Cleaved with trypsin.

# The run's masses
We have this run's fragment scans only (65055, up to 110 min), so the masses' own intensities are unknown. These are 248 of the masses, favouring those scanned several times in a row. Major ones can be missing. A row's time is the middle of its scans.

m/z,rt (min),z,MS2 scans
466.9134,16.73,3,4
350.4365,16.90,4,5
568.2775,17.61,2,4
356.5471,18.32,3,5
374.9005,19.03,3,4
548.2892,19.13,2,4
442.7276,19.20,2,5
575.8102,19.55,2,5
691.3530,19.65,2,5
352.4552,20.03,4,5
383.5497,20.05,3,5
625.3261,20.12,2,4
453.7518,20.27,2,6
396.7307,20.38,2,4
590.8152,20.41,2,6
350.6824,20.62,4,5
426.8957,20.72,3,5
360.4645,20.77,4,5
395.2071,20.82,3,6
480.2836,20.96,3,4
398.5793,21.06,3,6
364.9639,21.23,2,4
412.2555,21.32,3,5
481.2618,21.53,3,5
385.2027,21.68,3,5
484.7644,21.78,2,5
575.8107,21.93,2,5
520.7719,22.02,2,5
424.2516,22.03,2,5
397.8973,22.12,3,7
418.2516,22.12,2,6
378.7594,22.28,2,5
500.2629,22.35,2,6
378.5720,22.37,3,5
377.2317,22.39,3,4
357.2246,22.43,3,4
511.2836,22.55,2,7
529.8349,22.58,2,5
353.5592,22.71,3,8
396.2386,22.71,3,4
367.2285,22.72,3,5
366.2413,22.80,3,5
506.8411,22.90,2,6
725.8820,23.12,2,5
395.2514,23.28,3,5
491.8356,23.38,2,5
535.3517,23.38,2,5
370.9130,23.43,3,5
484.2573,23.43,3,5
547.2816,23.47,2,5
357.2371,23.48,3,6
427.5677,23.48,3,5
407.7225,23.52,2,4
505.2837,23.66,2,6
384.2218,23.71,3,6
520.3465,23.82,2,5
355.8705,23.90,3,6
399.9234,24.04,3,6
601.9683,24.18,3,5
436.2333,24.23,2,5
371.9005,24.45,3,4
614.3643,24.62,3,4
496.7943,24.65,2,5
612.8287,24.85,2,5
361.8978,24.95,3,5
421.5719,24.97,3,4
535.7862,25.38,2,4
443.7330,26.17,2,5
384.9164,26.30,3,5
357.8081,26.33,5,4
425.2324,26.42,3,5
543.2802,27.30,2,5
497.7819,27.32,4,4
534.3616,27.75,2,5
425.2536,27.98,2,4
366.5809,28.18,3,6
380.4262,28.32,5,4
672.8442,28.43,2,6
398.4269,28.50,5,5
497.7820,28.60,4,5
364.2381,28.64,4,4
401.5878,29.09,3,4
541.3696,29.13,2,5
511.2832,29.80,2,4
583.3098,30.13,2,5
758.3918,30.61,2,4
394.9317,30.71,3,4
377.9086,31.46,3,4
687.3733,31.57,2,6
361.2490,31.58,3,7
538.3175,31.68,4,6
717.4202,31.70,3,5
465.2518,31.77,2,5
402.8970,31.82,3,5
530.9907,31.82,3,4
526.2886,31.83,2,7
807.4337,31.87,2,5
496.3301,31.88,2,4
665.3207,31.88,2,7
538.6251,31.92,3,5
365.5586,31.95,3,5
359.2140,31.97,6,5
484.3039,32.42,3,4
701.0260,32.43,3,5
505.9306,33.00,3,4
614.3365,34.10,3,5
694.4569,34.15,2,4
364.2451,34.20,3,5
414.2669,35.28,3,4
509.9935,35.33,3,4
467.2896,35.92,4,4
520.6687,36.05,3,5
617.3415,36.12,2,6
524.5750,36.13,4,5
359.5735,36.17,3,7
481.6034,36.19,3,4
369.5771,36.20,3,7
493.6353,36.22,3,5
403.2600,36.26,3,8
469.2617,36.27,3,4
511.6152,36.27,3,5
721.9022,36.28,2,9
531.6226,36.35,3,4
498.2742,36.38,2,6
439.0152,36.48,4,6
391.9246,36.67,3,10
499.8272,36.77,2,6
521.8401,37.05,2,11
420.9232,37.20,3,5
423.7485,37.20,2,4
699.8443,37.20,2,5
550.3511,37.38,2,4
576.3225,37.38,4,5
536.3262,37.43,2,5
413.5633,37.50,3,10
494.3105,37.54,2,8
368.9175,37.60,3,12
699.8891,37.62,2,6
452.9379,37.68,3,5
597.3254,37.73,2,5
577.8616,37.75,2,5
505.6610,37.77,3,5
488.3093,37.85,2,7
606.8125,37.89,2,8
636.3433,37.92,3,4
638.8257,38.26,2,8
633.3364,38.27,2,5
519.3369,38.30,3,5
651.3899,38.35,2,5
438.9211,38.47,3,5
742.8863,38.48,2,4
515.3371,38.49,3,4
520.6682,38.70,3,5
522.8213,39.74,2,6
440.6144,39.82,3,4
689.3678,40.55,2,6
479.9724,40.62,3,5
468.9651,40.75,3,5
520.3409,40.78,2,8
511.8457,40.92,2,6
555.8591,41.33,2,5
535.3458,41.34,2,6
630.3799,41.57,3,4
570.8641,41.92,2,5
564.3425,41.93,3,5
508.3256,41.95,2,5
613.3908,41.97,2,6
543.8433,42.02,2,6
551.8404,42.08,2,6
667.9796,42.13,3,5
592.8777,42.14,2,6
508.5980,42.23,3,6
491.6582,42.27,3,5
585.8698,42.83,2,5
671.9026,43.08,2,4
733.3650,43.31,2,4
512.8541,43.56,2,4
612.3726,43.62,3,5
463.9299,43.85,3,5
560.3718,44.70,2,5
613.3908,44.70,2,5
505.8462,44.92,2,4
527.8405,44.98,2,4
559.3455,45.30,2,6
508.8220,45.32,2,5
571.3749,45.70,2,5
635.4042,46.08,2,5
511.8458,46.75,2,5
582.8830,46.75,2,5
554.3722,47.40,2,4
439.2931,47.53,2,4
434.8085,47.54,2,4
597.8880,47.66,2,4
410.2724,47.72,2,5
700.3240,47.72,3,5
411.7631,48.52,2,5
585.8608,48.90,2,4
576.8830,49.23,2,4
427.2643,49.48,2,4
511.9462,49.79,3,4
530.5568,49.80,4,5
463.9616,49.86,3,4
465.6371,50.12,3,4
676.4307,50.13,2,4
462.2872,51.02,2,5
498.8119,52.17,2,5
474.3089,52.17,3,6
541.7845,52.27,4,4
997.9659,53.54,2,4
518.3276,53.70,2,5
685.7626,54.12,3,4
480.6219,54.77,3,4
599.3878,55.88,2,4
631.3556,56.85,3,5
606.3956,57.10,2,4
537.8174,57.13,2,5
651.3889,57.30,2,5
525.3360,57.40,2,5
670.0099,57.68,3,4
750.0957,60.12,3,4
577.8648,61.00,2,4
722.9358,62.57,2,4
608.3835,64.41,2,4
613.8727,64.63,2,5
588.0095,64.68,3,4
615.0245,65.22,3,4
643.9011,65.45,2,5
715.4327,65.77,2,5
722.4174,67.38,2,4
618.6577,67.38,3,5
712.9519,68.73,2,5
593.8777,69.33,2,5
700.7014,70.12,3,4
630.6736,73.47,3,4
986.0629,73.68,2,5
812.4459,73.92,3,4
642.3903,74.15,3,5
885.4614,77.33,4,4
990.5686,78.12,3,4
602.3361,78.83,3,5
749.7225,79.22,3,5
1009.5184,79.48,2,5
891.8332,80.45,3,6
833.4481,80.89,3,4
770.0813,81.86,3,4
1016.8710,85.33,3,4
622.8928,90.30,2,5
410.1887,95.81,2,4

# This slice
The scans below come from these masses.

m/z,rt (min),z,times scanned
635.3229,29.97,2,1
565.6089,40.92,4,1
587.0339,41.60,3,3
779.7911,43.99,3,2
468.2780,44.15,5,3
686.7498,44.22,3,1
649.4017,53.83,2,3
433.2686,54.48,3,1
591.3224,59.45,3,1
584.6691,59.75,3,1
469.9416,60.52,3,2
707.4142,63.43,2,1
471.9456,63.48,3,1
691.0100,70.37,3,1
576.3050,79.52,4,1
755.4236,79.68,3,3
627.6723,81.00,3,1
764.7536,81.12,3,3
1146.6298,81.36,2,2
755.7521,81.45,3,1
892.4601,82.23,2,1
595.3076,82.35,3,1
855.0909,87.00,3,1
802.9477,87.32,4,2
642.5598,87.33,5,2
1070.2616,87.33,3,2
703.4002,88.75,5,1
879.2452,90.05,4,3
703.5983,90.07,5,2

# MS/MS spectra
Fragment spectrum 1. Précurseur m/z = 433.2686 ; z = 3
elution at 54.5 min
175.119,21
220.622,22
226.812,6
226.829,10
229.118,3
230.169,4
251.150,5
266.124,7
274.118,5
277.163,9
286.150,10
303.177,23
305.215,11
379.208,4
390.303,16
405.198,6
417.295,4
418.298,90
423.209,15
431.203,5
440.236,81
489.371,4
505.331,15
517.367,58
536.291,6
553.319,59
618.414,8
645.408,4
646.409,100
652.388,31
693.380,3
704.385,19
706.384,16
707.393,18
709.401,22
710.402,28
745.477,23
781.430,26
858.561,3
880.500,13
Fragment ions:
| m/z | ion |
|---|---|
| 175.119 | y_1 +R |
| 303.177 | y_2 +Q |
| 440.236 | y_3 +H |
| 220.622 | y_3++ |
| 553.319 | y_4 +I |
| 277.163 | y_4++ |
| 652.388 | y_5 +V |
| 781.430 | y_6 +E |
| 880.500 | y_7 +V |
| 418.298 | b_1 +[TMTpro]-L |
| 517.367 | b_2 +V |
| 646.409 | b_3 +E |
| 745.477 | b_4 +V |
| 858.561 | b_5 +I |
| 286.150 | y_2-NH3 |
| 423.209 | y_3-NH3 |
| 536.291 | y_4-NH3 |
| 390.303 | a_1 |
| 489.371 | a_2 |
| 618.414 | a_3 |
| 229.118 | internal VE |
| 251.150 | internal IH |
| 266.124 | internal HQ |
| 379.208 | internal IHQ |
| 305.215 | intact tag |
First choice: [TMTpro]-LVEVIHQR (99%)

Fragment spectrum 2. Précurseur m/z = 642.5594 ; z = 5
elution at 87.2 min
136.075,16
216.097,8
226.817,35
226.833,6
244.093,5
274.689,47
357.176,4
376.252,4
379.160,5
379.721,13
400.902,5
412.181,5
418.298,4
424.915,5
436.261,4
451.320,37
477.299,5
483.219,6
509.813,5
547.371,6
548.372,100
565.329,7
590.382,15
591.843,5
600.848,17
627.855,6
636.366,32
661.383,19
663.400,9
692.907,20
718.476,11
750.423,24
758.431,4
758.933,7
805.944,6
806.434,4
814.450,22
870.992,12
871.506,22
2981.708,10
Fragment ions:
| m/z | ion |
|---|---|
| 451.320 | y_1 +K[TMTpro] |
| 548.372 | y_2 +P |
| 274.689 | y_2++ |
| 663.400 | y_3 +D |
| 718.476 | b_4 |
| 565.329 | b_8++ |
| 600.848 | b_9++ +A |
| 636.366 | b_10++ +A |
| 692.907 | b_11++ +L |
| 750.423 | b_12++ +D |
| 814.450 | b_13++ +Q |
| 870.992 | b_14++ +L |
| 591.843 | b_9-H2O++ |
| 627.855 | b_10-NH3++ |
| 805.944 | b_13-NH3++ |
| 216.097 | internal SQ |
| 244.093 | internal DQ |
| 357.176 | internal LDQ |
| 379.160 | internal YSQ |
| 412.181 | internal PEGQ |
| 483.219 | internal PEGQA |
| 136.075 | imm(Y) |
First choice: ATLK[TMTpro]PEGQAALDQLYSQLSNLDPK[TMTpro] (90%)

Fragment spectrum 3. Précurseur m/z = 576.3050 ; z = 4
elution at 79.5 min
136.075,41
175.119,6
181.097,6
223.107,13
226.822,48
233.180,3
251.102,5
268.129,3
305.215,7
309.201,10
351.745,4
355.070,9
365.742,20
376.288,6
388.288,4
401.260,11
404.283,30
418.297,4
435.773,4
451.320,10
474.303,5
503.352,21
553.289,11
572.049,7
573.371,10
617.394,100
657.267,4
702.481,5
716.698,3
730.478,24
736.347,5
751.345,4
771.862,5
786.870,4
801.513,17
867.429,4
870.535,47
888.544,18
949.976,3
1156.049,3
Fragment ions:
| m/z | ion |
|---|---|
| 175.119 | y_1 +R |
| 474.303 | y_4 +VSI |
| 573.371 | y_5 +V |
| 751.345 | y_13++ |
| 786.870 | y_14++ +A |
| 949.976 | y_17++ +VNI |
| 404.283 | b_1 +[TMTpro]-V |
| 503.352 | b_2 +V |
| 617.394 | b_3 +N |
| 730.478 | b_4 +I |
| 801.513 | b_5 +A |
| 888.544 | b_6 +S |
| 870.535 | b_6-H2O |
| 376.288 | a_1 |
| 702.481 | a_4 |
| 572.049 | precursor-NH3++++ |
| 223.107 | internal SY-CO |
| 251.102 | internal SY |
| 136.075 | imm(Y) |
| 305.215 | intact tag |
First choice: [TMTpro]-VVNIASYQVSPNDVVSIR, carrying a calcium ion in place of two protons (+37.947 Da) at an undetermined site (90%)

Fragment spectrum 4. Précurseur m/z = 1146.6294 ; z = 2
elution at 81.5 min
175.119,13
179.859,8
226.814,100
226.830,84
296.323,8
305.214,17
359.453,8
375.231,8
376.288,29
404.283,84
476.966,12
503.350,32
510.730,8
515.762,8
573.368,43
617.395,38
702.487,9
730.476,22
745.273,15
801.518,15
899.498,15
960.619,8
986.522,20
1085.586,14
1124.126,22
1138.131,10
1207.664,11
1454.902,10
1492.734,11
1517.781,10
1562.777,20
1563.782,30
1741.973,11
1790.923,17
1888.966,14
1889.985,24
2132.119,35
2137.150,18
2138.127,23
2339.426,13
Against scan 3, this peptide measures about 9.95 Da lighter. The peaks in common include that scan's b_1, b_2, b_3, b_4, b_5, y_1 and y_5.
Fragment ions:
| m/z | ion |
|---|---|
| 175.119 | y_1 +R |
| 375.231 | y_3 +SI |
| 573.368 | y_5 +VV |
| 899.498 | y_8 +PND |
| 986.522 | y_9 +S |
| 1085.586 | y_10 +V |
| 1562.777 | y_14 |
| 1888.966 | y_17 +VNI |
| 404.283 | b_1 +[TMTpro]-V |
| 503.350 | b_2 +V |
| 617.395 | b_3 +N |
| 730.476 | b_4 +I |
| 801.518 | b_5 +A |
| 1207.664 | b_8 +S[Formyl]YQ |
| 376.288 | a_1 |
| 1138.131 | precursor-NH3++ |
| 305.214 | intact tag |
| 1563.782 | y_14 iso1 |
| 1889.985 | y_17 iso1 |
First choice: [TMTpro]-VVNIAS[Formyl]YQVSPNDVVSIR (85%)

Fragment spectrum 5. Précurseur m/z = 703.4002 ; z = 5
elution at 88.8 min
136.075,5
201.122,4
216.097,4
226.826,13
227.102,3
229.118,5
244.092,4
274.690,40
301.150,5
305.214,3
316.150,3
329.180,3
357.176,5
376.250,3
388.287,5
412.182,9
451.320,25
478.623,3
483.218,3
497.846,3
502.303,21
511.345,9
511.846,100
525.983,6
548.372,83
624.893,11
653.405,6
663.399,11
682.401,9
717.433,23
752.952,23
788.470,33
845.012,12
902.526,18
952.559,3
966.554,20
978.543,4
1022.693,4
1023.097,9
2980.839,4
Against scan 2, the neutral mass is about 304.20 Da heavier. Recurring here: scan 2's y_1, y_2, y_2++ and y_3. Shifted by that mass, divided by the ion's charge: scan 2's b_4 to 1022.693, b_8++ to 717.433, b_9++ to 752.952, b_10++ to 788.470, b_11++ to 845.012.
Fragment ions:
| m/z | ion |
|---|---|
| 451.320 | y_1 +K[TMTpro] |
| 548.372 | y_2 +P |
| 274.690 | y_2++ |
| 663.399 | y_3 +D |
| 376.250 | b_1 +[TMTpro]-A |
| 1022.693 | b_4 +TLK[TMTpro] |
| 511.846 | b_4++ |
| 624.893 | b_6++ +PE |
| 653.405 | b_7++ +G |
| 717.433 | b_8++ +Q |
| 752.952 | b_9++ +A |
| 788.470 | b_10++ +A |
| 845.012 | b_11++ +L |
| 902.526 | b_12++ +D |
| 966.554 | b_13++ +Q |
| 1023.097 | b_14++ +L |
| 201.122 | internal LS |
| 216.097 | internal SQ |
| 227.102 | internal PE |
| 229.118 | internal LD |
| 244.092 | internal DQ |
| 329.180 | internal SQL |
| 357.176 | internal LDQ |
| 412.182 | internal PEGQ |
| 483.218 | internal PEGQA |
| 136.075 | imm(Y) |
| 305.214 | intact tag |
First choice: [TMTpro]-ATLK[TMTpro]PEGQAALDQLYSQLSNLDPK[TMTpro] (99%)

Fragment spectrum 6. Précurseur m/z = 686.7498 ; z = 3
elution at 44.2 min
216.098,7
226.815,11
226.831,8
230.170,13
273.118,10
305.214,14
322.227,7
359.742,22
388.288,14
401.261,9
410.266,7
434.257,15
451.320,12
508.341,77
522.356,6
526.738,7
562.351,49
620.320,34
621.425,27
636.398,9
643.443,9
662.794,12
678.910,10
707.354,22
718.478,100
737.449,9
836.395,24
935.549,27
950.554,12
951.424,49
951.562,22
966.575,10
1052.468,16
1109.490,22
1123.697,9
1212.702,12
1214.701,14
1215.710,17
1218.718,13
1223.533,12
Fragment ions:
| m/z | ion |
|---|---|
| 451.320 | y_1 +K[TMTpro] |
| 522.356 | y_2 +A |
| 636.398 | y_3 +N |
| 737.449 | y_4 +T |
| 935.549 | y_6 +PT |
| 1123.697 | b_5 |
| 562.351 | b_5++ |
| 305.214 | intact tag |
First choice: [TMTpro]-AK[TMTpro]VTDPTTNAK[TMTpro] (99%)

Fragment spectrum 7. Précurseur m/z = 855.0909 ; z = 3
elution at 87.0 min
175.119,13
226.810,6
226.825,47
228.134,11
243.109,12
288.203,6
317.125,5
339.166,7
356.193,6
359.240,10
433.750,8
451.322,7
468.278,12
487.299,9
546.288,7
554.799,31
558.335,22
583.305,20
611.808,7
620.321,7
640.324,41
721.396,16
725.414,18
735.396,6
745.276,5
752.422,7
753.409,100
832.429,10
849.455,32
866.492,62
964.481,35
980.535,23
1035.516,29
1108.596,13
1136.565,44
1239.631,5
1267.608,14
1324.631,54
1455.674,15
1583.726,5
Fragment ions:
| m/z | ion |
|---|---|
| 175.119 | y_1 +R |
| 288.203 | y_2 +L |
| 359.240 | y_3 +A |
| 487.299 | y_4 +Q |
| 558.335 | y_5 +A |
| 721.396 | y_6 +Y |
| 849.455 | y_7 +Q |
| 964.481 | y_8 +D |
| 1035.516 | y_9 +A |
| 1136.565 | y_10 +T |
| 1267.608 | y_11 +M |
| 1324.631 | y_12 +G |
| 1455.674 | y_13 +M |
| 1583.726 | y_14 +Q |
| 468.278 | b_1 +[TMTpro]-Y |
| 583.305 | b_2 +N[Deamidated] |
| 640.324 | b_3 +G |
| 753.409 | b_4 +I |
| 866.492 | b_5 +L |
| 980.535 | b_6 +N |
| 1108.596 | b_7 +Q |
| 1239.631 | b_8 +M |
| 832.429 | y_7-NH3 |
| 735.396 | b_4-H2O |
| 725.414 | a_4 |
| 228.134 | internal LN |
| 243.109 | internal NQ |
| 317.125 | internal QMG |
| 356.193 | internal LNQ |
First choice: [TMTpro]-YN[Deamidated]GILNQMGMTADQYAQALR (99%)

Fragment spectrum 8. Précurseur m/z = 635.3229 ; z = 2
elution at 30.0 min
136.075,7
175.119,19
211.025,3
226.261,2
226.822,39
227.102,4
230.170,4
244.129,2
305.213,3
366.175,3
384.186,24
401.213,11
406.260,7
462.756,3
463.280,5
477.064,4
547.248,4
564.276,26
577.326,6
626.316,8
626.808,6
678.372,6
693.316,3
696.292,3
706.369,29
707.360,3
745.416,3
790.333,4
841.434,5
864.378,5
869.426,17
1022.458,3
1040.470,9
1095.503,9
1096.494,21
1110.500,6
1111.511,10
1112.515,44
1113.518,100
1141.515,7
Fragment ions:
| m/z | ion |
|---|---|
| 175.119 | y_1 +R |
| 401.213 | y_3 +PE |
| 564.276 | y_4 +Y |
| 693.316 | y_5 +E |
| 864.378 | y_7 +GN |
| 406.260 | b_1 +[TMTpro]-T |
| 463.280 | b_2 +G |
| 577.326 | b_3 +N |
| 706.369 | b_4 +E |
| 869.426 | b_5 +Y |
| 384.186 | y_3-NH3 |
| 547.248 | y_4-NH3 |
| 790.333 | y_6-NH3 |
| 678.372 | a_4 |
| 841.434 | a_5 |
| 626.316 | precursor-H2O++ |
| 626.808 | precursor-NH3++ |
| 136.075 | imm(Y) |
| 305.213 | intact tag |
First choice: [TMTpro]-TGNEYPER (99%)

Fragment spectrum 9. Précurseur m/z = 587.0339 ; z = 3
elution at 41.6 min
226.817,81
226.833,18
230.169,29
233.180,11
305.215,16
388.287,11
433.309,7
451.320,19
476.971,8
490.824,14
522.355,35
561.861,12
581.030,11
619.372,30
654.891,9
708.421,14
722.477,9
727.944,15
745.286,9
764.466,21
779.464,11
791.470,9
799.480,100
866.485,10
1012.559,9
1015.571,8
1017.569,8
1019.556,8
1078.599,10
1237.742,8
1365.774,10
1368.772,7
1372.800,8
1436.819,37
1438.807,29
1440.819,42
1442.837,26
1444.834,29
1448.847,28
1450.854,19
Fragment ions:
| m/z | ion |
|---|---|
| 451.320 | y_1 +K[TMTpro] |
| 522.355 | y_2 +A |
| 708.421 | y_4 +AD |
| 779.464 | y_5 +A |
| 866.485 | y_6 +S |
| 490.824 | b_4++ |
| 561.861 | b_6++ +AA |
| 1237.742 | b_7 +D |
| 619.372 | b_7++ |
| 654.891 | b_8++ +A |
| 433.309 | y_1-H2O |
| 581.030 | precursor-H2O+++ |
| 305.215 | intact tag |
First choice: [TMTpro]-GK[TMTpro]VSAADAK[TMTpro] (99%)

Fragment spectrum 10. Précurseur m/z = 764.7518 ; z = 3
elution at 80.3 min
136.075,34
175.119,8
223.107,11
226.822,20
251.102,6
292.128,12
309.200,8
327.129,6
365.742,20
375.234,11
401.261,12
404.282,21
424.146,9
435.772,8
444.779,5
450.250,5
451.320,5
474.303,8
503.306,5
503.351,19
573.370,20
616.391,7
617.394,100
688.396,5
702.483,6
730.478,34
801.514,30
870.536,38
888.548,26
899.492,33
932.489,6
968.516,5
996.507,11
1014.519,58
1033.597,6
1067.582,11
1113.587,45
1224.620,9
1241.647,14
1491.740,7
Same neutral mass as scan 4, in a different charge state. A modification may sit on another residue here, which would move the fragments between the two sites. The peaks in common include scan 4's b_2, b_3, b_4, b_5, y_1, y_3, y_5 and y_8.
Fragment ions:
| m/z | ion |
|---|---|
| 175.119 | y_1 +R |
| 375.234 | y_3 +SI |
| 474.303 | y_4 +V |
| 573.370 | y_5 +V |
| 688.396 | y_6 +D |
| 899.492 | y_8 +PN |
| 450.250 | y_8++ |
| 1014.519 | y_9 +S[Formyl] |
| 1113.587 | y_10 +V |
| 1241.647 | y_11 +Q |
| 1491.740 | y_13 +SY |
| 404.282 | b_1 +[TMTpro]-V |
| 503.351 | b_2 +V |
| 617.394 | b_3 +N |
| 730.478 | b_4 +I |
| 801.514 | b_5 +A |
| 888.548 | b_6 +S |
| 996.507 | y_9-H2O |
| 1224.620 | y_11-NH3 |
| 870.536 | b_6-H2O |
| 1033.597 | b_7-H2O |
| 702.483 | a_4 |
| 223.107 | internal SY-CO |
| 251.102 | internal SY |
| 292.128 | internal YQ |
| 327.129 | internal S[Formyl]PN |
| 136.075 | imm(Y) |
First choice: [TMTpro]-VVNIASYQVS[Formyl]PNDVVSIR (90%)

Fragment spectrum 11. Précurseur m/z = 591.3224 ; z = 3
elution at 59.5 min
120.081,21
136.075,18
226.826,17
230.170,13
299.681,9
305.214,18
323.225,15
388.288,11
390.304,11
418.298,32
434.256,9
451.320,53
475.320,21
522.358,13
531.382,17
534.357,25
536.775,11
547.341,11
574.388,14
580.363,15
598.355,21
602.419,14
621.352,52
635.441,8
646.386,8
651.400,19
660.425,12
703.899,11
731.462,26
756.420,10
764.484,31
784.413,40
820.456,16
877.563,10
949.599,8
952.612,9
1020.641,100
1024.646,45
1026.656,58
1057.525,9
Fragment ions:
| m/z | ion |
|---|---|
| 451.320 | y_1 +K[TMTpro] |
| 598.355 | y_2 +M[Oxidation] |
| 299.681 | y_2++ |
| 621.352 | b_4 |
| 784.413 | b_5 +Y |
| 534.357 | y_2-CH4SO |
| 1057.525 | b_8-H2O |
| 756.420 | a_5 |
| 120.081 | imm(F) |
| 136.075 | imm(Y) |
| 305.214 | intact tag |
First choice: [TMTpro]-SGTAYFGSVM[Oxidation]K[TMTpro] (90%)

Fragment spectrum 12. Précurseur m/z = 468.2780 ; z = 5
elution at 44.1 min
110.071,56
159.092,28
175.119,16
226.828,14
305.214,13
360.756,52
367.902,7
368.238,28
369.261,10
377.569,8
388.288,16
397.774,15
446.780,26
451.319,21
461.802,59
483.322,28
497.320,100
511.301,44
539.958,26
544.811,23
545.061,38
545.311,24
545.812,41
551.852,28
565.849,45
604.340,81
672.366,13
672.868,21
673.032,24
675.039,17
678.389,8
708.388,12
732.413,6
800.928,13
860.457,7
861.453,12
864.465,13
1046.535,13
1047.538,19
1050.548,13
Fragment ions:
| m/z | ion |
|---|---|
| 175.119 | y_1 +R |
| 360.756 | y_3++ +IK[TMTpro] |
| 446.780 | y_5++ +GD |
| 511.301 | y_6++ +E |
| 604.340 | y_7++ +W |
| 672.868 | y_8++ +H |
| 708.388 | y_9++ +A |
| 800.928 | y_11++ +GQ |
| 369.261 | b_1++ +[TMTpro]-K[TMTpro] |
| 397.774 | b_2++ +G |
| 461.802 | b_3++ +Q |
| 497.320 | b_4++ +A |
| 565.849 | b_5++ +H |
| 377.569 | b_5+++ |
| 539.958 | b_9+++ |
| 110.071 | imm(H) |
| 159.092 | imm(W) |
| 305.214 | intact tag |
First choice: [TMTpro]-K[TMTpro]GQAHWEGDIK[TMTpro]R (99%)

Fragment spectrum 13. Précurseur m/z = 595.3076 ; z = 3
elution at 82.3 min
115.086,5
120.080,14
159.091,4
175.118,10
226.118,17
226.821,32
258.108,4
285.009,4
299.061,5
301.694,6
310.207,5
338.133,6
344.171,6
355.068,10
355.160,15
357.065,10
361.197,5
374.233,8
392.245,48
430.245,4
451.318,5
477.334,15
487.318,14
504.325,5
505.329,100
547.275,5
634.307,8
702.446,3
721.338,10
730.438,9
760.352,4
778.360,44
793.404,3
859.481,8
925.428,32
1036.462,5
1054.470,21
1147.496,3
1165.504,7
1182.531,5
Fragment ions:
| m/z | ion |
|---|---|
| 175.118 | y_1 +R |
| 361.197 | y_2 +W |
| 547.275 | y_3 +W |
| 634.307 | y_4 +S |
| 721.338 | y_5 +S |
| 778.360 | y_6 +G |
| 925.428 | y_7 +F |
| 1054.470 | y_8 +E |
| 1182.531 | y_9 +Q |
| 392.245 | b_1 +[TMTpro]-S |
| 505.329 | b_2 +I |
| 730.438 | b_4 +PQ |
| 859.481 | b_5 +E |
| 344.171 | y_2-NH3 |
| 760.352 | y_6-H2O |
| 1036.462 | y_8-H2O |
| 1165.504 | y_9-NH3 |
| 487.318 | b_2-H2O |
| 477.334 | a_2 |
| 702.446 | a_4 |
| 226.118 | internal PQ |
| 258.108 | internal QE |
| 355.160 | internal PQE |
| 120.080 | imm(F) |
| 159.091 | imm(W) |
First choice: [TMTpro]-SIPQEFGSSWWR (99%)

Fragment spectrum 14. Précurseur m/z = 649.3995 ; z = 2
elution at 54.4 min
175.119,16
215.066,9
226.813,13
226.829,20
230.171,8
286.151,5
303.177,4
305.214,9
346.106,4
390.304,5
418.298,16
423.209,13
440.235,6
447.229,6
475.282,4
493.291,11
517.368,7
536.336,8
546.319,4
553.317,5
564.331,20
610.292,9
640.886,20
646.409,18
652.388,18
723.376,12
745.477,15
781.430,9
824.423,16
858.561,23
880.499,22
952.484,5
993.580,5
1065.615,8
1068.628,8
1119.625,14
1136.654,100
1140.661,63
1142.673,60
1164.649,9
The same neutral mass as scan 1, at another charge and at about the same time. Shared peaks include scan 1's b_5, y_1, y_2, y_3, y_4, y_5, y_6 and y_7.
Fragment ions:
| m/z | ion |
|---|---|
| 175.119 | y_1 +R |
| 303.177 | y_2 +Q |
| 440.235 | y_3 +H |
| 553.317 | y_4 +I |
| 652.388 | y_5 +V |
| 781.430 | y_6 +E |
| 880.499 | y_7 +V |
| 418.298 | b_1 +[TMTpro]-L |
| 517.368 | b_2 +V |
| 646.409 | b_3 +E |
| 745.477 | b_4 +V |
| 858.561 | b_5 +I |
| 286.151 | y_2-NH3 |
| 423.209 | y_3-NH3 |
| 390.304 | a_1 |
| 640.886 | precursor-NH3++ |
| 305.214 | intact tag |
First choice: [TMTpro]-LVEVIHQR (99%)

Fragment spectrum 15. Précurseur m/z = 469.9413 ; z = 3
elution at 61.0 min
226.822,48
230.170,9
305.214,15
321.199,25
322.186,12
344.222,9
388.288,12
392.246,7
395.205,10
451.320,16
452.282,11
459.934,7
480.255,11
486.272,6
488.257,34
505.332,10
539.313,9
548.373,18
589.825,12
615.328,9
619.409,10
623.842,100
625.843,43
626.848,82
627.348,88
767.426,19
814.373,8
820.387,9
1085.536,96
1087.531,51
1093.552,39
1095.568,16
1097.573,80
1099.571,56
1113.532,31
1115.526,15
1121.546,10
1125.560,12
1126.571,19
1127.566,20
Fragment ions:
| m/z | ion |
|---|---|
| 451.320 | y_1 +K[TMTpro] |
| 548.373 | y_2 +P |
| 619.409 | y_3 +A |
| 452.282 | b_1 +[TMTpro]-F |
| 539.313 | b_2 +S |
| 305.214 | intact tag |
First choice: [TMTpro]-FSVEAPK[TMTpro] + a sodium ion in place of a proton (+21.982 Da) (site open) (40%)

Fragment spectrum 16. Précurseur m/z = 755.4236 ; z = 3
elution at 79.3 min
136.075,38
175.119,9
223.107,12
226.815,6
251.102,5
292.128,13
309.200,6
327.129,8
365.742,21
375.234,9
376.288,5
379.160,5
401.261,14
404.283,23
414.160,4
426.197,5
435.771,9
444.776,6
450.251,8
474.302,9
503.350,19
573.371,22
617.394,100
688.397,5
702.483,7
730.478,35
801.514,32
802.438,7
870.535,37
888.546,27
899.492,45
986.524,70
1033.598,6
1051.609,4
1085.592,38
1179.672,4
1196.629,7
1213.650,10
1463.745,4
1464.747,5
Relative to scan 10, this peptide measures about 27.98 Da lighter. Shared peaks include that scan's b_6, y_1, y_3, y_4, y_5, y_6, y_8 and y_8++. Moved by the same mass: that scan's y_9 to 986.524, y_10 to 1085.592, y_11 to 1213.650, y_13 to 1463.745.
Fragment ions:
| m/z | ion |
|---|---|
| 175.119 | y_1 +R |
| 375.234 | y_3 +SI |
| 474.302 | y_4 +V |
| 573.371 | y_5 +V |
| 688.397 | y_6 +D |
| 802.438 | y_7 +N |
| 899.492 | y_8 +P |
| 450.251 | y_8++ |
| 986.524 | y_9 +S |
| 1085.592 | y_10 +V |
| 1213.650 | y_11 +Q |
| 1463.745 | y_13 +SY |
| 404.283 | b_1 +[TMTpro]-V |
| 503.350 | b_2 +V |
| 617.394 | b_3 +N |
| 730.478 | b_4 +I |
| 801.514 | b_5 +A |
| 888.546 | b_6 +S |
| 1051.609 | b_7 +Y |
| 1179.672 | b_8 +Q |
| 1196.629 | y_11-NH3 |
| 870.535 | b_6-H2O |
| 1033.598 | b_7-H2O |
| 376.288 | a_1 |
| 702.483 | a_4 |
| 223.107 | internal SY-CO |
| 251.102 | internal SY |
| 292.128 | internal YQ |
| 327.129 | internal PND |
| 379.160 | internal SYQ |
| 414.160 | internal SPND |
| 426.197 | internal PNDV |
| 136.075 | imm(Y) |
| 1464.747 | y_13 iso1 |
First choice: [TMTpro]-VVNIASYQVSPNDVVSIR (99%)

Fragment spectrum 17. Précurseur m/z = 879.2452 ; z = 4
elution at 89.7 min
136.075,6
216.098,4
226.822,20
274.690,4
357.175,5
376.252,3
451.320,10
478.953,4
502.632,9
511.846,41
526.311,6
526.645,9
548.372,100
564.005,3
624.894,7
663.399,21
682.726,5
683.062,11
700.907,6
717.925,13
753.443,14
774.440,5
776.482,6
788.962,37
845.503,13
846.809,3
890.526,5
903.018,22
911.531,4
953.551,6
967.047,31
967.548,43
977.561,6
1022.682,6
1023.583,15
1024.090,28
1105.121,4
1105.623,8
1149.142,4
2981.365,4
Compared with scan 5, this peptide measures about 0.99 Da heavier. The peaks in common include that scan's b_1, b_4, b_4++, b_6++, y_1, y_2, y_2++ and y_3. Shifted by that mass, divided by the ion's charge: that scan's b_8++ to 717.925, b_9++ to 753.443, b_10++ to 788.962, b_11++ to 845.503, b_12++ to 903.018.
Fragment ions:
| m/z | ion |
|---|---|
| 451.320 | y_1 +K[TMTpro] |
| 548.372 | y_2 +P |
| 274.690 | y_2++ |
| 663.399 | y_3 +D |
| 776.482 | y_4 +L |
| 890.526 | y_5 +N |
| 977.561 | y_6 +S |
| 376.252 | b_1 +[TMTpro]-A |
| 1022.682 | b_4 +TLK[TMTpro] |
| 511.846 | b_4++ |
| 624.894 | b_6++ +PE |
| 717.925 | b_8++ +GQ[Deamidated] |
| 753.443 | b_9++ +A |
| 788.962 | b_10++ +A |
| 845.503 | b_11++ +L |
| 903.018 | b_12++ +D |
| 967.047 | b_13++ +Q |
| 1023.583 | b_14++ +L |
| 1105.121 | b_15++ +Y |
| 216.098 | internal SQ |
| 357.175 | internal LDQ |
| 136.075 | imm(Y) |
| 967.548 | b_13++ iso1 |
| 1024.090 | b_14++ iso1 |
| 1105.623 | b_15++ iso1 |
First choice: [TMTpro]-ATLK[TMTpro]PEGQ[Deamidated]AALDQLYSQLSNLDPK[TMTpro] (95%)

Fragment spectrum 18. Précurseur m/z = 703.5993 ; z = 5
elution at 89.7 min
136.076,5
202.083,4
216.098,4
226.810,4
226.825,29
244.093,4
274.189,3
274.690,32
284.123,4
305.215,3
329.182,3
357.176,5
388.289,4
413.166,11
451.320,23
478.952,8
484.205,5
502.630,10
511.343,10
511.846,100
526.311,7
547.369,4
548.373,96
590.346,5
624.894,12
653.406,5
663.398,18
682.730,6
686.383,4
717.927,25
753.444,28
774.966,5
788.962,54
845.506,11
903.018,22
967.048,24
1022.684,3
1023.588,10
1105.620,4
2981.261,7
Same neutral mass as scan 17, at another charge and at about the same time. Recurring here: scan 17's b_11++, b_12++, b_13++, b_14++, y_1, y_2, y_2++ and y_3.
Fragment ions:
| m/z | ion |
|---|---|
| 451.320 | y_1 +K[TMTpro] |
| 548.373 | y_2 +P |
| 274.690 | y_2++ |
| 663.398 | y_3 +D |
| 1022.684 | b_4 |
| 511.846 | b_4++ |
| 624.894 | b_6++ +PE |
| 653.406 | b_7++ +G |
| 717.927 | b_8++ +Q[Deamidated] |
| 753.444 | b_9++ +A |
| 788.962 | b_10++ +A |
| 845.506 | b_11++ +L |
| 903.018 | b_12++ +D |
| 967.048 | b_13++ +Q |
| 1023.588 | b_14++ +L |
| 202.083 | internal SN |
| 216.098 | internal SQ |
| 244.093 | internal DQ |
| 284.123 | internal PEG |
| 329.182 | internal SQL |
| 357.176 | internal LDQ |
| 413.166 | internal PEGQ[Deamidated] |
| 484.205 | internal PEGQ[Deamidated]A |
| 136.076 | imm(Y) |
| 305.215 | intact tag |
First choice: [TMTpro]-ATLK[TMTpro]PEGQ[Deamidated]AALDQLYSQLSNLDPK[TMTpro] (98%)

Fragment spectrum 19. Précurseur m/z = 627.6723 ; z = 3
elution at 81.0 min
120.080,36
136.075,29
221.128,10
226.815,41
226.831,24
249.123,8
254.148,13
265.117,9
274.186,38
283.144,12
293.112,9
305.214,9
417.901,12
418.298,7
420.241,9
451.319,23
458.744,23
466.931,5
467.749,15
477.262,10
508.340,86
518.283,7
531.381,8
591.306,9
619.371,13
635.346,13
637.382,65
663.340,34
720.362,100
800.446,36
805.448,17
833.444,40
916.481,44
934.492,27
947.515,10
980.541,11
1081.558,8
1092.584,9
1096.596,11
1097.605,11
Fragment ions:
| m/z | ion |
|---|---|
| 451.319 | y_1 +K[TMTpro] |
| 508.340 | y_2 +G |
| 637.382 | y_3 +E |
| 800.446 | y_4 +Y |
| 947.515 | y_5 +F |
| 420.241 | b_1 +[TMTpro]-D |
| 477.262 | b_2 +G |
| 663.340 | b_3 +W |
| 720.362 | b_4 +G |
| 833.444 | b_5 +I |
| 934.492 | b_6 +T |
| 1081.558 | b_7 +F |
| 619.371 | y_3-H2O |
| 916.481 | b_6-H2O |
| 635.346 | a_3 |
| 805.448 | a_5 |
| 221.128 | internal TF-CO |
| 249.123 | internal TF |
| 265.117 | internal YE-CO |
| 293.112 | internal YE |
| 120.080 | imm(F) |
| 136.075 | imm(Y) |
| 305.214 | intact tag |
First choice: [TMTpro]-DGWGITFYEGK[TMTpro] (99%)

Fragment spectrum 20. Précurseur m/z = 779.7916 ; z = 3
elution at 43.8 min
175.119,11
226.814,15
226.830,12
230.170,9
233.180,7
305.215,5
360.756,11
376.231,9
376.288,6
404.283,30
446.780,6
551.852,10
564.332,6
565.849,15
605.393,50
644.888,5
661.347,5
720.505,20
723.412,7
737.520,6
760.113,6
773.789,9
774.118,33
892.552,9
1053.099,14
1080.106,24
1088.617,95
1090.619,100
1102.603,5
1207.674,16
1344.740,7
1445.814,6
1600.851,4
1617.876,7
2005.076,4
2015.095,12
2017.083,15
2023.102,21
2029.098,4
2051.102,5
The same neutral mass as scan 12, in a different charge state and at about the same time. Shared peaks include scan 12's b_5++, y_1, y_3++ and y_5++.
Fragment ions:
| m/z | ion |
|---|---|
| 175.119 | y_1 +R |
| 720.505 | y_3 +IK[TMTpro] |
| 360.756 | y_3++ |
| 892.552 | y_5 +GD |
| 446.780 | y_5++ |
| 1207.674 | y_7 +WE |
| 1344.740 | y_8 +H |
| 1600.851 | y_11 +GQA |
| 737.520 | b_1 +[TMTpro]-K[TMTpro] |
| 565.849 | b_5++ |
| 1445.814 | b_7 +WE |
| 723.412 | b_7++ |
| 773.789 | precursor-H2O+++ |
| 774.118 | precursor-NH3+++ |
| 305.215 | intact tag |
First choice: [TMTpro]-K[TMTpro]GQAHWEGDIK[TMTpro]R (99%)

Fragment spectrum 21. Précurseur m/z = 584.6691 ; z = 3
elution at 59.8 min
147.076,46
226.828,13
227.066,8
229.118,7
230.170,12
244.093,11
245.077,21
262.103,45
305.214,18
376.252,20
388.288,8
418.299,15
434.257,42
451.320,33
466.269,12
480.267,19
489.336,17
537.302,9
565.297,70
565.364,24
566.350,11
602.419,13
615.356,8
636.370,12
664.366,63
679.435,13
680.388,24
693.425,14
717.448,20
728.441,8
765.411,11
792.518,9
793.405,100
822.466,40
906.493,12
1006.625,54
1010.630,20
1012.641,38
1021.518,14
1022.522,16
Fragment ions:
| m/z | ion |
|---|---|
| 451.320 | y_1 +K[TMTpro] |
| 680.388 | y_3 +DN |
| 418.299 | b_1 +[TMTpro]-L |
| 565.364 | b_2 +F |
| 693.425 | b_3 +Q |
| 822.466 | b_4 +E |
| 480.267 | b_5++ +H |
| 305.214 | intact tag |
First choice: [TMTpro]-LFQEHIDNK[TMTpro] (99%)
Probably mixed in: [TMTpro]-EMVELDQ/2 at m/z 584.30, with y_1 147.076, y_2 262.103, b_2 565.297, b_3 664.366, b_4 793.405, b_5 906.493, b_6 1021.518

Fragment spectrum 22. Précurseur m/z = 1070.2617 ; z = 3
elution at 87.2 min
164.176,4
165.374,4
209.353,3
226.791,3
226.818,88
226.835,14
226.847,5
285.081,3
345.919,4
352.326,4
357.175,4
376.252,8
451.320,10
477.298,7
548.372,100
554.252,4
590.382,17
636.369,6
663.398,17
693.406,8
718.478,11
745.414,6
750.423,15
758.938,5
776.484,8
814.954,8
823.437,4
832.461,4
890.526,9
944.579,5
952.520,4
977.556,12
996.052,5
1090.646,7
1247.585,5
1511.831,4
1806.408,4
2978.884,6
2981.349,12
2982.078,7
Same neutral mass as scan 2, in a different charge state and at about the same time. Shared peaks include scan 2's b_4, b_10++, b_12++, y_1, y_2 and y_3.
Fragment ions:
| m/z | ion |
|---|---|
| 451.320 | y_1 +K[TMTpro] |
| 548.372 | y_2 +P |
| 663.398 | y_3 +D |
| 776.484 | y_4 +L |
| 890.526 | y_5 +N |
| 977.556 | y_6 +S |
| 1090.646 | y_7 +L |
| 718.478 | b_4 |
| 944.579 | b_6 +PE |
| 636.369 | b_10++ |
| 750.423 | b_12++ +LD |
| 952.520 | b_15++ +QLY |
| 357.175 | internal LDQ |
| 554.252 | internal PEGQAA |
First choice: ATLK[TMTpro]PEGQAALDQLYSQLSNLDPK[TMTpro] (99%)

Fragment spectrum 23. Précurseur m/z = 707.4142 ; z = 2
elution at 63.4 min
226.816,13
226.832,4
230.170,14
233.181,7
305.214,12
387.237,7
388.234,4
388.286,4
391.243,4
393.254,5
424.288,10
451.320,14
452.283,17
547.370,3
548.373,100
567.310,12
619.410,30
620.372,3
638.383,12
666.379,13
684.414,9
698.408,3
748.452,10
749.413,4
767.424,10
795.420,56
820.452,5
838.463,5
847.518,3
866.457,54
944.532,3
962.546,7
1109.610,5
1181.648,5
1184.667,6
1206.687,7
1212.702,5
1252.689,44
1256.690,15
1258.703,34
Fragment ions:
| m/z | ion |
|---|---|
| 451.320 | y_1 +K[TMTpro] |
| 548.373 | y_2 +P |
| 619.410 | y_3 +A |
| 748.452 | y_4 +E |
| 847.518 | y_5 +V |
| 962.546 | y_6 +S[Formyl] |
| 452.283 | b_1 +[TMTpro]-F |
| 567.310 | b_2 +S[Formyl] |
| 666.379 | b_3 +V |
| 795.420 | b_4 +E |
| 866.457 | b_5 +A |
| 944.532 | y_6-H2O |
| 424.288 | a_1 |
| 638.383 | a_3 |
| 767.424 | a_4 |
| 838.463 | a_5 |
| 698.408 | precursor-H2O++ |
| 305.214 | intact tag |
First choice: [TMTpro]-FS[Formyl]VEAPK[TMTpro] (90%)

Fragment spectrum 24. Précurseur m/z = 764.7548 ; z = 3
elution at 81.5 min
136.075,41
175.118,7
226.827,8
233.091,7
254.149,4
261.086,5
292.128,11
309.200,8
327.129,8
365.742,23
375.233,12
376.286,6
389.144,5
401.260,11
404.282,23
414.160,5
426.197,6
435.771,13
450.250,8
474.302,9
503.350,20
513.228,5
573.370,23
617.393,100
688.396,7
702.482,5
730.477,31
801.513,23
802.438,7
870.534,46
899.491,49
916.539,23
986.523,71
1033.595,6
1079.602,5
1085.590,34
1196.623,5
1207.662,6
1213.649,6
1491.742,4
The same neutral mass as scan 4, in a different charge state and at about the same time. Shared peaks include scan 4's b_5, b_8, y_1, y_3, y_5, y_8, y_9 and y_10.
Fragment ions:
| m/z | ion |
|---|---|
| 175.118 | y_1 +R |
| 375.233 | y_3 +SI |
| 474.302 | y_4 +V |
| 573.370 | y_5 +V |
| 688.396 | y_6 +D |
| 802.438 | y_7 +N |
| 899.491 | y_8 +P |
| 450.250 | y_8++ |
| 986.523 | y_9 +S |
| 1085.590 | y_10 +V |
| 1213.649 | y_11 +Q |
| 1491.742 | y_13 +S[Formyl]Y |
| 404.282 | b_1 +[TMTpro]-V |
| 503.350 | b_2 +V |
| 617.393 | b_3 +N |
| 730.477 | b_4 +I |
| 801.513 | b_5 +A |
| 916.539 | b_6 +S[Formyl] |
| 1079.602 | b_7 +Y |
| 1207.662 | b_8 +Q |
| 1196.623 | y_11-NH3 |
| 376.286 | a_1 |
| 702.482 | a_4 |
| 292.128 | internal YQ |
| 327.129 | internal PND |
| 414.160 | internal SPND |
| 426.197 | internal PNDV |
| 136.075 | imm(Y) |
First choice: [TMTpro]-VVNIAS[Formyl]YQVSPNDVVSIR (90%)

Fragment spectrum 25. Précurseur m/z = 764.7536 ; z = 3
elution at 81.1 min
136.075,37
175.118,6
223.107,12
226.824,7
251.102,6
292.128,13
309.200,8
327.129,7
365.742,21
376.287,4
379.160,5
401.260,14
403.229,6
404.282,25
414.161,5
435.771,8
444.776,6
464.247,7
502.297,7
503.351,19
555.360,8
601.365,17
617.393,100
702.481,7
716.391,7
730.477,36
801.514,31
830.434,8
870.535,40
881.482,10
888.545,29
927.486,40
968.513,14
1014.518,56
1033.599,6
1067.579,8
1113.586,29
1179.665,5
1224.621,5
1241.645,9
The same precursor as scan 24 and at about the same time. A modification may sit on another residue here, which would move the fragments between the two sites. Recurring here: that scan's b_1, b_2, b_3, b_4, b_5 and y_1.
Fragment ions:
| m/z | ion |
|---|---|
| 175.118 | y_1 +R |
| 403.229 | y_3 +S[Formyl]I |
| 502.297 | y_4 +V |
| 601.365 | y_5 +V |
| 716.391 | y_6 +D |
| 830.434 | y_7 +N |
| 927.486 | y_8 +P |
| 464.247 | y_8++ |
| 1014.518 | y_9 +S |
| 1113.586 | y_10 +V |
| 1241.645 | y_11 +Q |
| 404.282 | b_1 +[TMTpro]-V |
| 503.351 | b_2 +V |
| 617.393 | b_3 +N |
| 730.477 | b_4 +I |
| 801.514 | b_5 +A |
| 888.545 | b_6 +S |
| 1179.665 | b_8 +YQ |
| 1224.621 | y_11-NH3 |
| 870.535 | b_6-H2O |
| 1033.599 | b_7-H2O |
| 376.287 | a_1 |
| 702.481 | a_4 |
| 223.107 | internal SY-CO |
| 251.102 | internal SY |
| 292.128 | internal YQ |
| 327.129 | internal PND |
| 379.160 | internal SYQ |
| 414.161 | internal SPND |
| 136.075 | imm(Y) |
First choice: [TMTpro]-VVNIASYQVSPNDVVS[Formyl]IR (85%)

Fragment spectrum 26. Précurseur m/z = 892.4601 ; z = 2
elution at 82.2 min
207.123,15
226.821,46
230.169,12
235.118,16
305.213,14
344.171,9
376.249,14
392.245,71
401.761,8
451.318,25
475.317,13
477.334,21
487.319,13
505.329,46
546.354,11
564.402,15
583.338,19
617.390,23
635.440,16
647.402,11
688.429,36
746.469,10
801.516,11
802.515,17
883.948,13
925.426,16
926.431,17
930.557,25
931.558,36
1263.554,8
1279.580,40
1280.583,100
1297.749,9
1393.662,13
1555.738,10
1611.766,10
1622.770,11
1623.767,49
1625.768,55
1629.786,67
The same neutral mass as scan 13, in a different charge state and at about the same time. Recurring here: that scan's b_1, b_2 and y_7.
Fragment ions:
| m/z | ion |
|---|---|
| 925.426 | y_7 |
| 1279.580 | y_10 +PQE |
| 392.245 | b_1 +[TMTpro]-S |
| 505.329 | b_2 +I |
| 344.171 | y_2-NH3 |
| 487.319 | b_2-H2O |
| 477.334 | a_2 |
| 883.948 | precursor-NH3++ |
| 305.213 | intact tag |
| 926.431 | y_7 iso1 |
First choice: [TMTpro]-SIPQEFGSSWWR (90%)
Probably mixed in: [TMTpro]-AVAAAIEPHVNPETFSVALK[TMTpro]/3 at m/z 891.51, with y_1 451.318, b_2 475.317, b_3 546.354, y_2 564.402, b_4 617.390, y_3 635.440, b_5 688.429, b_6 801.516, b_7 930.557

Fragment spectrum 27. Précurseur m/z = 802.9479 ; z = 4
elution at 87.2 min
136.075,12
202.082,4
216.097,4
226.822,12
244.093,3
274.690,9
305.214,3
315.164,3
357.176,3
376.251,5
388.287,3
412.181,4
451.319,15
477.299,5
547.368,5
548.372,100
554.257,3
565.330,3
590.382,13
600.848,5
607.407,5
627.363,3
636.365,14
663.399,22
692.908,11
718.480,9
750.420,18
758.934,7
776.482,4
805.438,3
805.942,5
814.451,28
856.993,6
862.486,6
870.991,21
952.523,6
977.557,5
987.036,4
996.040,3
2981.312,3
Same neutral mass as scan 22, in a different charge state and at about the same time. The peaks in common include scan 22's b_10++, b_12++, b_15++, y_1, y_2, y_3, y_4 and y_6.
Fragment ions:
| m/z | ion |
|---|---|
| 451.319 | y_1 +K[TMTpro] |
| 548.372 | y_2 +P |
| 274.690 | y_2++ |
| 663.399 | y_3 +D |
| 776.482 | y_4 +L |
| 977.557 | y_6 +SN |
| 718.480 | b_4 |
| 565.330 | b_8++ |
| 600.848 | b_9++ +A |
| 636.365 | b_10++ +A |
| 692.908 | b_11++ +L |
| 750.420 | b_12++ +D |
| 814.451 | b_13++ +Q |
| 870.991 | b_14++ +L |
| 952.523 | b_15++ +Y |
| 996.040 | b_16++ +S |
| 627.363 | b_10-H2O++ |
| 805.438 | b_13-H2O++ |
| 805.942 | b_13-NH3++ |
| 862.486 | b_14-NH3++ |
| 987.036 | b_16-H2O++ |
| 202.082 | internal SN |
| 216.097 | internal SQ |
| 244.093 | internal DQ |
| 315.164 | internal LSN |
| 357.176 | internal LDQ |
| 412.181 | internal PEGQ |
| 554.257 | internal PEGQAA |
| 136.075 | imm(Y) |
| 305.214 | intact tag |
First choice: ATLK[TMTpro]PEGQAALDQLYSQLSNLDPK[TMTpro] (99%)

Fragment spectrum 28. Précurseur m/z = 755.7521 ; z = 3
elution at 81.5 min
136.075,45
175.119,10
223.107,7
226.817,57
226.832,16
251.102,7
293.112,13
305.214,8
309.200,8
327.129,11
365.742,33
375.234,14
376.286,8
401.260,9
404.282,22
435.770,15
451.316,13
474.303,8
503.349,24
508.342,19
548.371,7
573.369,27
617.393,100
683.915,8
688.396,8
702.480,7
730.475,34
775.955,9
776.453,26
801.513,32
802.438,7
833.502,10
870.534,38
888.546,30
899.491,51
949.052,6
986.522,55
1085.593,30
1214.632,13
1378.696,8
Relative to scan 16, the neutral mass is about 0.99 Da heavier. Recurring here: scan 16's y_3, y_4, y_5, y_6, y_7, y_8, y_9 and y_10. Moved by the same mass: that scan's y_11 to 1214.632.
Fragment ions:
| m/z | ion |
|---|---|
| 175.119 | y_1 +R |
| 375.234 | y_3 +SI |
| 474.303 | y_4 +V |
| 573.369 | y_5 +V |
| 688.396 | y_6 +D |
| 802.438 | y_7 +N |
| 899.491 | y_8 +P |
| 986.522 | y_9 +S |
| 1085.593 | y_10 +V |
| 1214.632 | y_11 +Q[Deamidated] |
| 404.282 | b_1 +[TMTpro]-V |
| 503.349 | b_2 +V |
| 617.393 | b_3 +N |
| 730.475 | b_4 +I |
| 801.513 | b_5 +A |
| 888.546 | b_6 +S |
| 870.534 | b_6-H2O |
| 376.286 | a_1 |
| 702.480 | a_4 |
| 223.107 | internal SY-CO |
| 251.102 | internal SY |
| 293.112 | internal YQ[Deamidated] |
| 327.129 | internal PND |
| 136.075 | imm(Y) |
| 305.214 | intact tag |
First choice: [TMTpro]-VVNIASYQ[Deamidated]VSPNDVVSIR (98%)

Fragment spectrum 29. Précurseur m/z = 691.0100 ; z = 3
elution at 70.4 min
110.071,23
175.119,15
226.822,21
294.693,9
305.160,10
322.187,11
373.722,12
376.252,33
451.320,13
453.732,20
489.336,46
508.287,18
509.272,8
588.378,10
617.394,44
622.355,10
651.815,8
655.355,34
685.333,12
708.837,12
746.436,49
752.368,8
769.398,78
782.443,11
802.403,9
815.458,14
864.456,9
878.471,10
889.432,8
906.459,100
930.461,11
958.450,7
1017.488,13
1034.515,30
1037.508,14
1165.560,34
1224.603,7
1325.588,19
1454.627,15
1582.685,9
Fragment ions:
| m/z | ion |
|---|---|
| 175.119 | y_1 +R |
| 322.187 | y_2 +F |
| 508.287 | y_4 +SV |
| 655.355 | y_5 +F |
| 769.398 | y_6 +N |
| 453.732 | y_7++ +H |
| 1034.515 | y_8 +Q |
| 1325.588 | y_10 +C[Carbamidomethyl]M |
| 1454.627 | y_11 +E |
| 1582.685 | y_12 +Q |
| 376.252 | b_1 +[TMTpro]-A |
| 489.336 | b_2 +L |
| 617.394 | b_3 +Q |
| 746.436 | b_4 +E |
| 906.459 | b_5 +C[Carbamidomethyl] |
| 1037.508 | b_6 +M |
| 1165.560 | b_7 +Q |
| 651.815 | b_8++ +H |
| 708.837 | b_9++ +N |
| 305.160 | y_2-NH3 |
| 752.368 | y_6-NH3 |
| 1017.488 | y_8-NH3 |
| 889.432 | b_5-NH3 |
| 878.471 | a_5 |
| 685.333 | precursor-NH3+++ |
| 110.071 | imm(H) |
First choice: [TMTpro]-ALQEC[Carbamidomethyl]MQHNFSVFR (99%)
Probably mixed in: [TMTpro]-M[Oxidation]GLQNYLQAQIREEG/3 at m/z 690.69, with b_2 509.272, b_3 622.355, y_7 802.403, b_5 864.456, y_8 930.461

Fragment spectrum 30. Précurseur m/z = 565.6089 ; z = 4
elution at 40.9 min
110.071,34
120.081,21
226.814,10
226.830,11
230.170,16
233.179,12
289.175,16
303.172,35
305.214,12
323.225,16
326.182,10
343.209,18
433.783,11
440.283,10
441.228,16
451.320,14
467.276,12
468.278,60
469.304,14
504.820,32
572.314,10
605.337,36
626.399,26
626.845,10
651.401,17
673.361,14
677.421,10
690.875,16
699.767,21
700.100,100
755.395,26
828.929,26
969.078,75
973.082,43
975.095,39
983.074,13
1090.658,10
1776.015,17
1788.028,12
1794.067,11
Fragment ions:
| m/z | ion |
|---|---|
| 451.320 | y_1 +K[TMTpro] |
| 651.401 | y_3 +AE |
| 626.399 | y_6++ +PAK[TMTpro] |
| 433.783 | b_2++ +[TMTpro]-K[TMTpro]E |
| 469.304 | b_3++ +A |
| 504.820 | b_4++ +A |
| 305.214 | intact tag |
First choice: [TMTpro]-K[TMTpro]EAAPAK[TMTpro]AEK[TMTpro] (90%)

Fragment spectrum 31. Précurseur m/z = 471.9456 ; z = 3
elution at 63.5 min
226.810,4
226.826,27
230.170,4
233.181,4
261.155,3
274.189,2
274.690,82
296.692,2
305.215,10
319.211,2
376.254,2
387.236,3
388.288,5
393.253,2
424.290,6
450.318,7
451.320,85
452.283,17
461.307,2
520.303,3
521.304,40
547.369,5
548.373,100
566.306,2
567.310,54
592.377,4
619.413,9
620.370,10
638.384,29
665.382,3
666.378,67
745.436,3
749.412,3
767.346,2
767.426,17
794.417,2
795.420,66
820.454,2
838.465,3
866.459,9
The same neutral mass as scan 23, at another charge and at about the same time. Shared peaks include that scan's b_1, b_2, b_3, b_4, b_5, y_1, y_2 and y_3.
Fragment ions:
| m/z | ion |
|---|---|
| 451.320 | y_1 +K[TMTpro] |
| 548.373 | y_2 +P |
| 274.690 | y_2++ |
| 619.413 | y_3 +A |
| 452.283 | b_1 +[TMTpro]-F |
| 567.310 | b_2 +S[Formyl] |
| 666.378 | b_3 +V |
| 795.420 | b_4 +E |
| 866.459 | b_5 +A |
| 424.290 | a_1 |
| 638.384 | a_3 |
| 767.426 | a_4 |
| 838.465 | a_5 |
| 305.215 | intact tag |
First choice: [TMTpro]-FS[Formyl]VEAPK[TMTpro] (85%)

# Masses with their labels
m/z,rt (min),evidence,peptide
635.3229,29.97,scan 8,[TMTpro]-TGNEYPER
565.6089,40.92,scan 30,[TMTpro]-K[TMTpro]EAAPAK[TMTpro]AEK[TMTpro]
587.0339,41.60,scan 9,[TMTpro]-GK[TMTpro]VSAADAK[TMTpro]
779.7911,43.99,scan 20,[TMTpro]-K[TMTpro]GQAHWEGDIK[TMTpro]R
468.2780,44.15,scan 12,[TMTpro]-K[TMTpro]GQAHWEGDIK[TMTpro]R
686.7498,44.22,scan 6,[TMTpro]-AK[TMTpro]VTDPTTNAK[TMTpro]
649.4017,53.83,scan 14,[TMTpro]-LVEVIHQR
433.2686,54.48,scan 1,[TMTpro]-LVEVIHQR
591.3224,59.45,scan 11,[TMTpro]-SGTAYFGSVM[Oxidation]K[TMTpro]
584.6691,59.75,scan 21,[TMTpro]-LFQEHIDNK[TMTpro]
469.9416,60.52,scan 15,"[TMTpro]-FSVEAPK[TMTpro] and a sodium ion in place of a proton (+21.982 Da), position not fixed by the fragments (only a guess)"
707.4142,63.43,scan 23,[TMTpro]-FS[Formyl]VEAPK[TMTpro]
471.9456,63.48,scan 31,[TMTpro]-FS[Formyl]VEAPK[TMTpro]
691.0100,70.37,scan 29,[TMTpro]-ALQEC[Carbamidomethyl]MQHNFSVFR
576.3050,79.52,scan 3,[TMTpro]-VVNIASYQVSPNDVVSIR with a calcium ion in place of two protons (+37.947 Da) (unlocalised)
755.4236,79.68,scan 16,[TMTpro]-VVNIASYQVSPNDVVSIR
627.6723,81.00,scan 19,[TMTpro]-DGWGITFYEGK[TMTpro]
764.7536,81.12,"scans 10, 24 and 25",[TMTpro]-VVNIASYQVS[Formyl]PNDVVSIR
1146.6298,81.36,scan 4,[TMTpro]-VVNIAS[Formyl]YQVSPNDVVSIR
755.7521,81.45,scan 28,[TMTpro]-VVNIASYQ[Deamidated]VSPNDVVSIR
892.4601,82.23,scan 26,[TMTpro]-SIPQEFGSSWWR
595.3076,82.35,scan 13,[TMTpro]-SIPQEFGSSWWR
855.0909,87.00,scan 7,[TMTpro]-YN[Deamidated]GILNQMGMTADQYAQALR
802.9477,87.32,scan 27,ATLK[TMTpro]PEGQAALDQLYSQLSNLDPK[TMTpro]
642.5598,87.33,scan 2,ATLK[TMTpro]PEGQAALDQLYSQLSNLDPK[TMTpro]
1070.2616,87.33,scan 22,ATLK[TMTpro]PEGQAALDQLYSQLSNLDPK[TMTpro]
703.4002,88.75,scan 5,[TMTpro]-ATLK[TMTpro]PEGQAALDQLYSQLSNLDPK[TMTpro]
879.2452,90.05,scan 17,[TMTpro]-ATLK[TMTpro]PEGQ[Deamidated]AALDQLYSQLSNLDPK[TMTpro]
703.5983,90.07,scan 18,[TMTpro]-ATLK[TMTpro]PEGQ[Deamidated]AALDQLYSQLSNLDPK[TMTpro]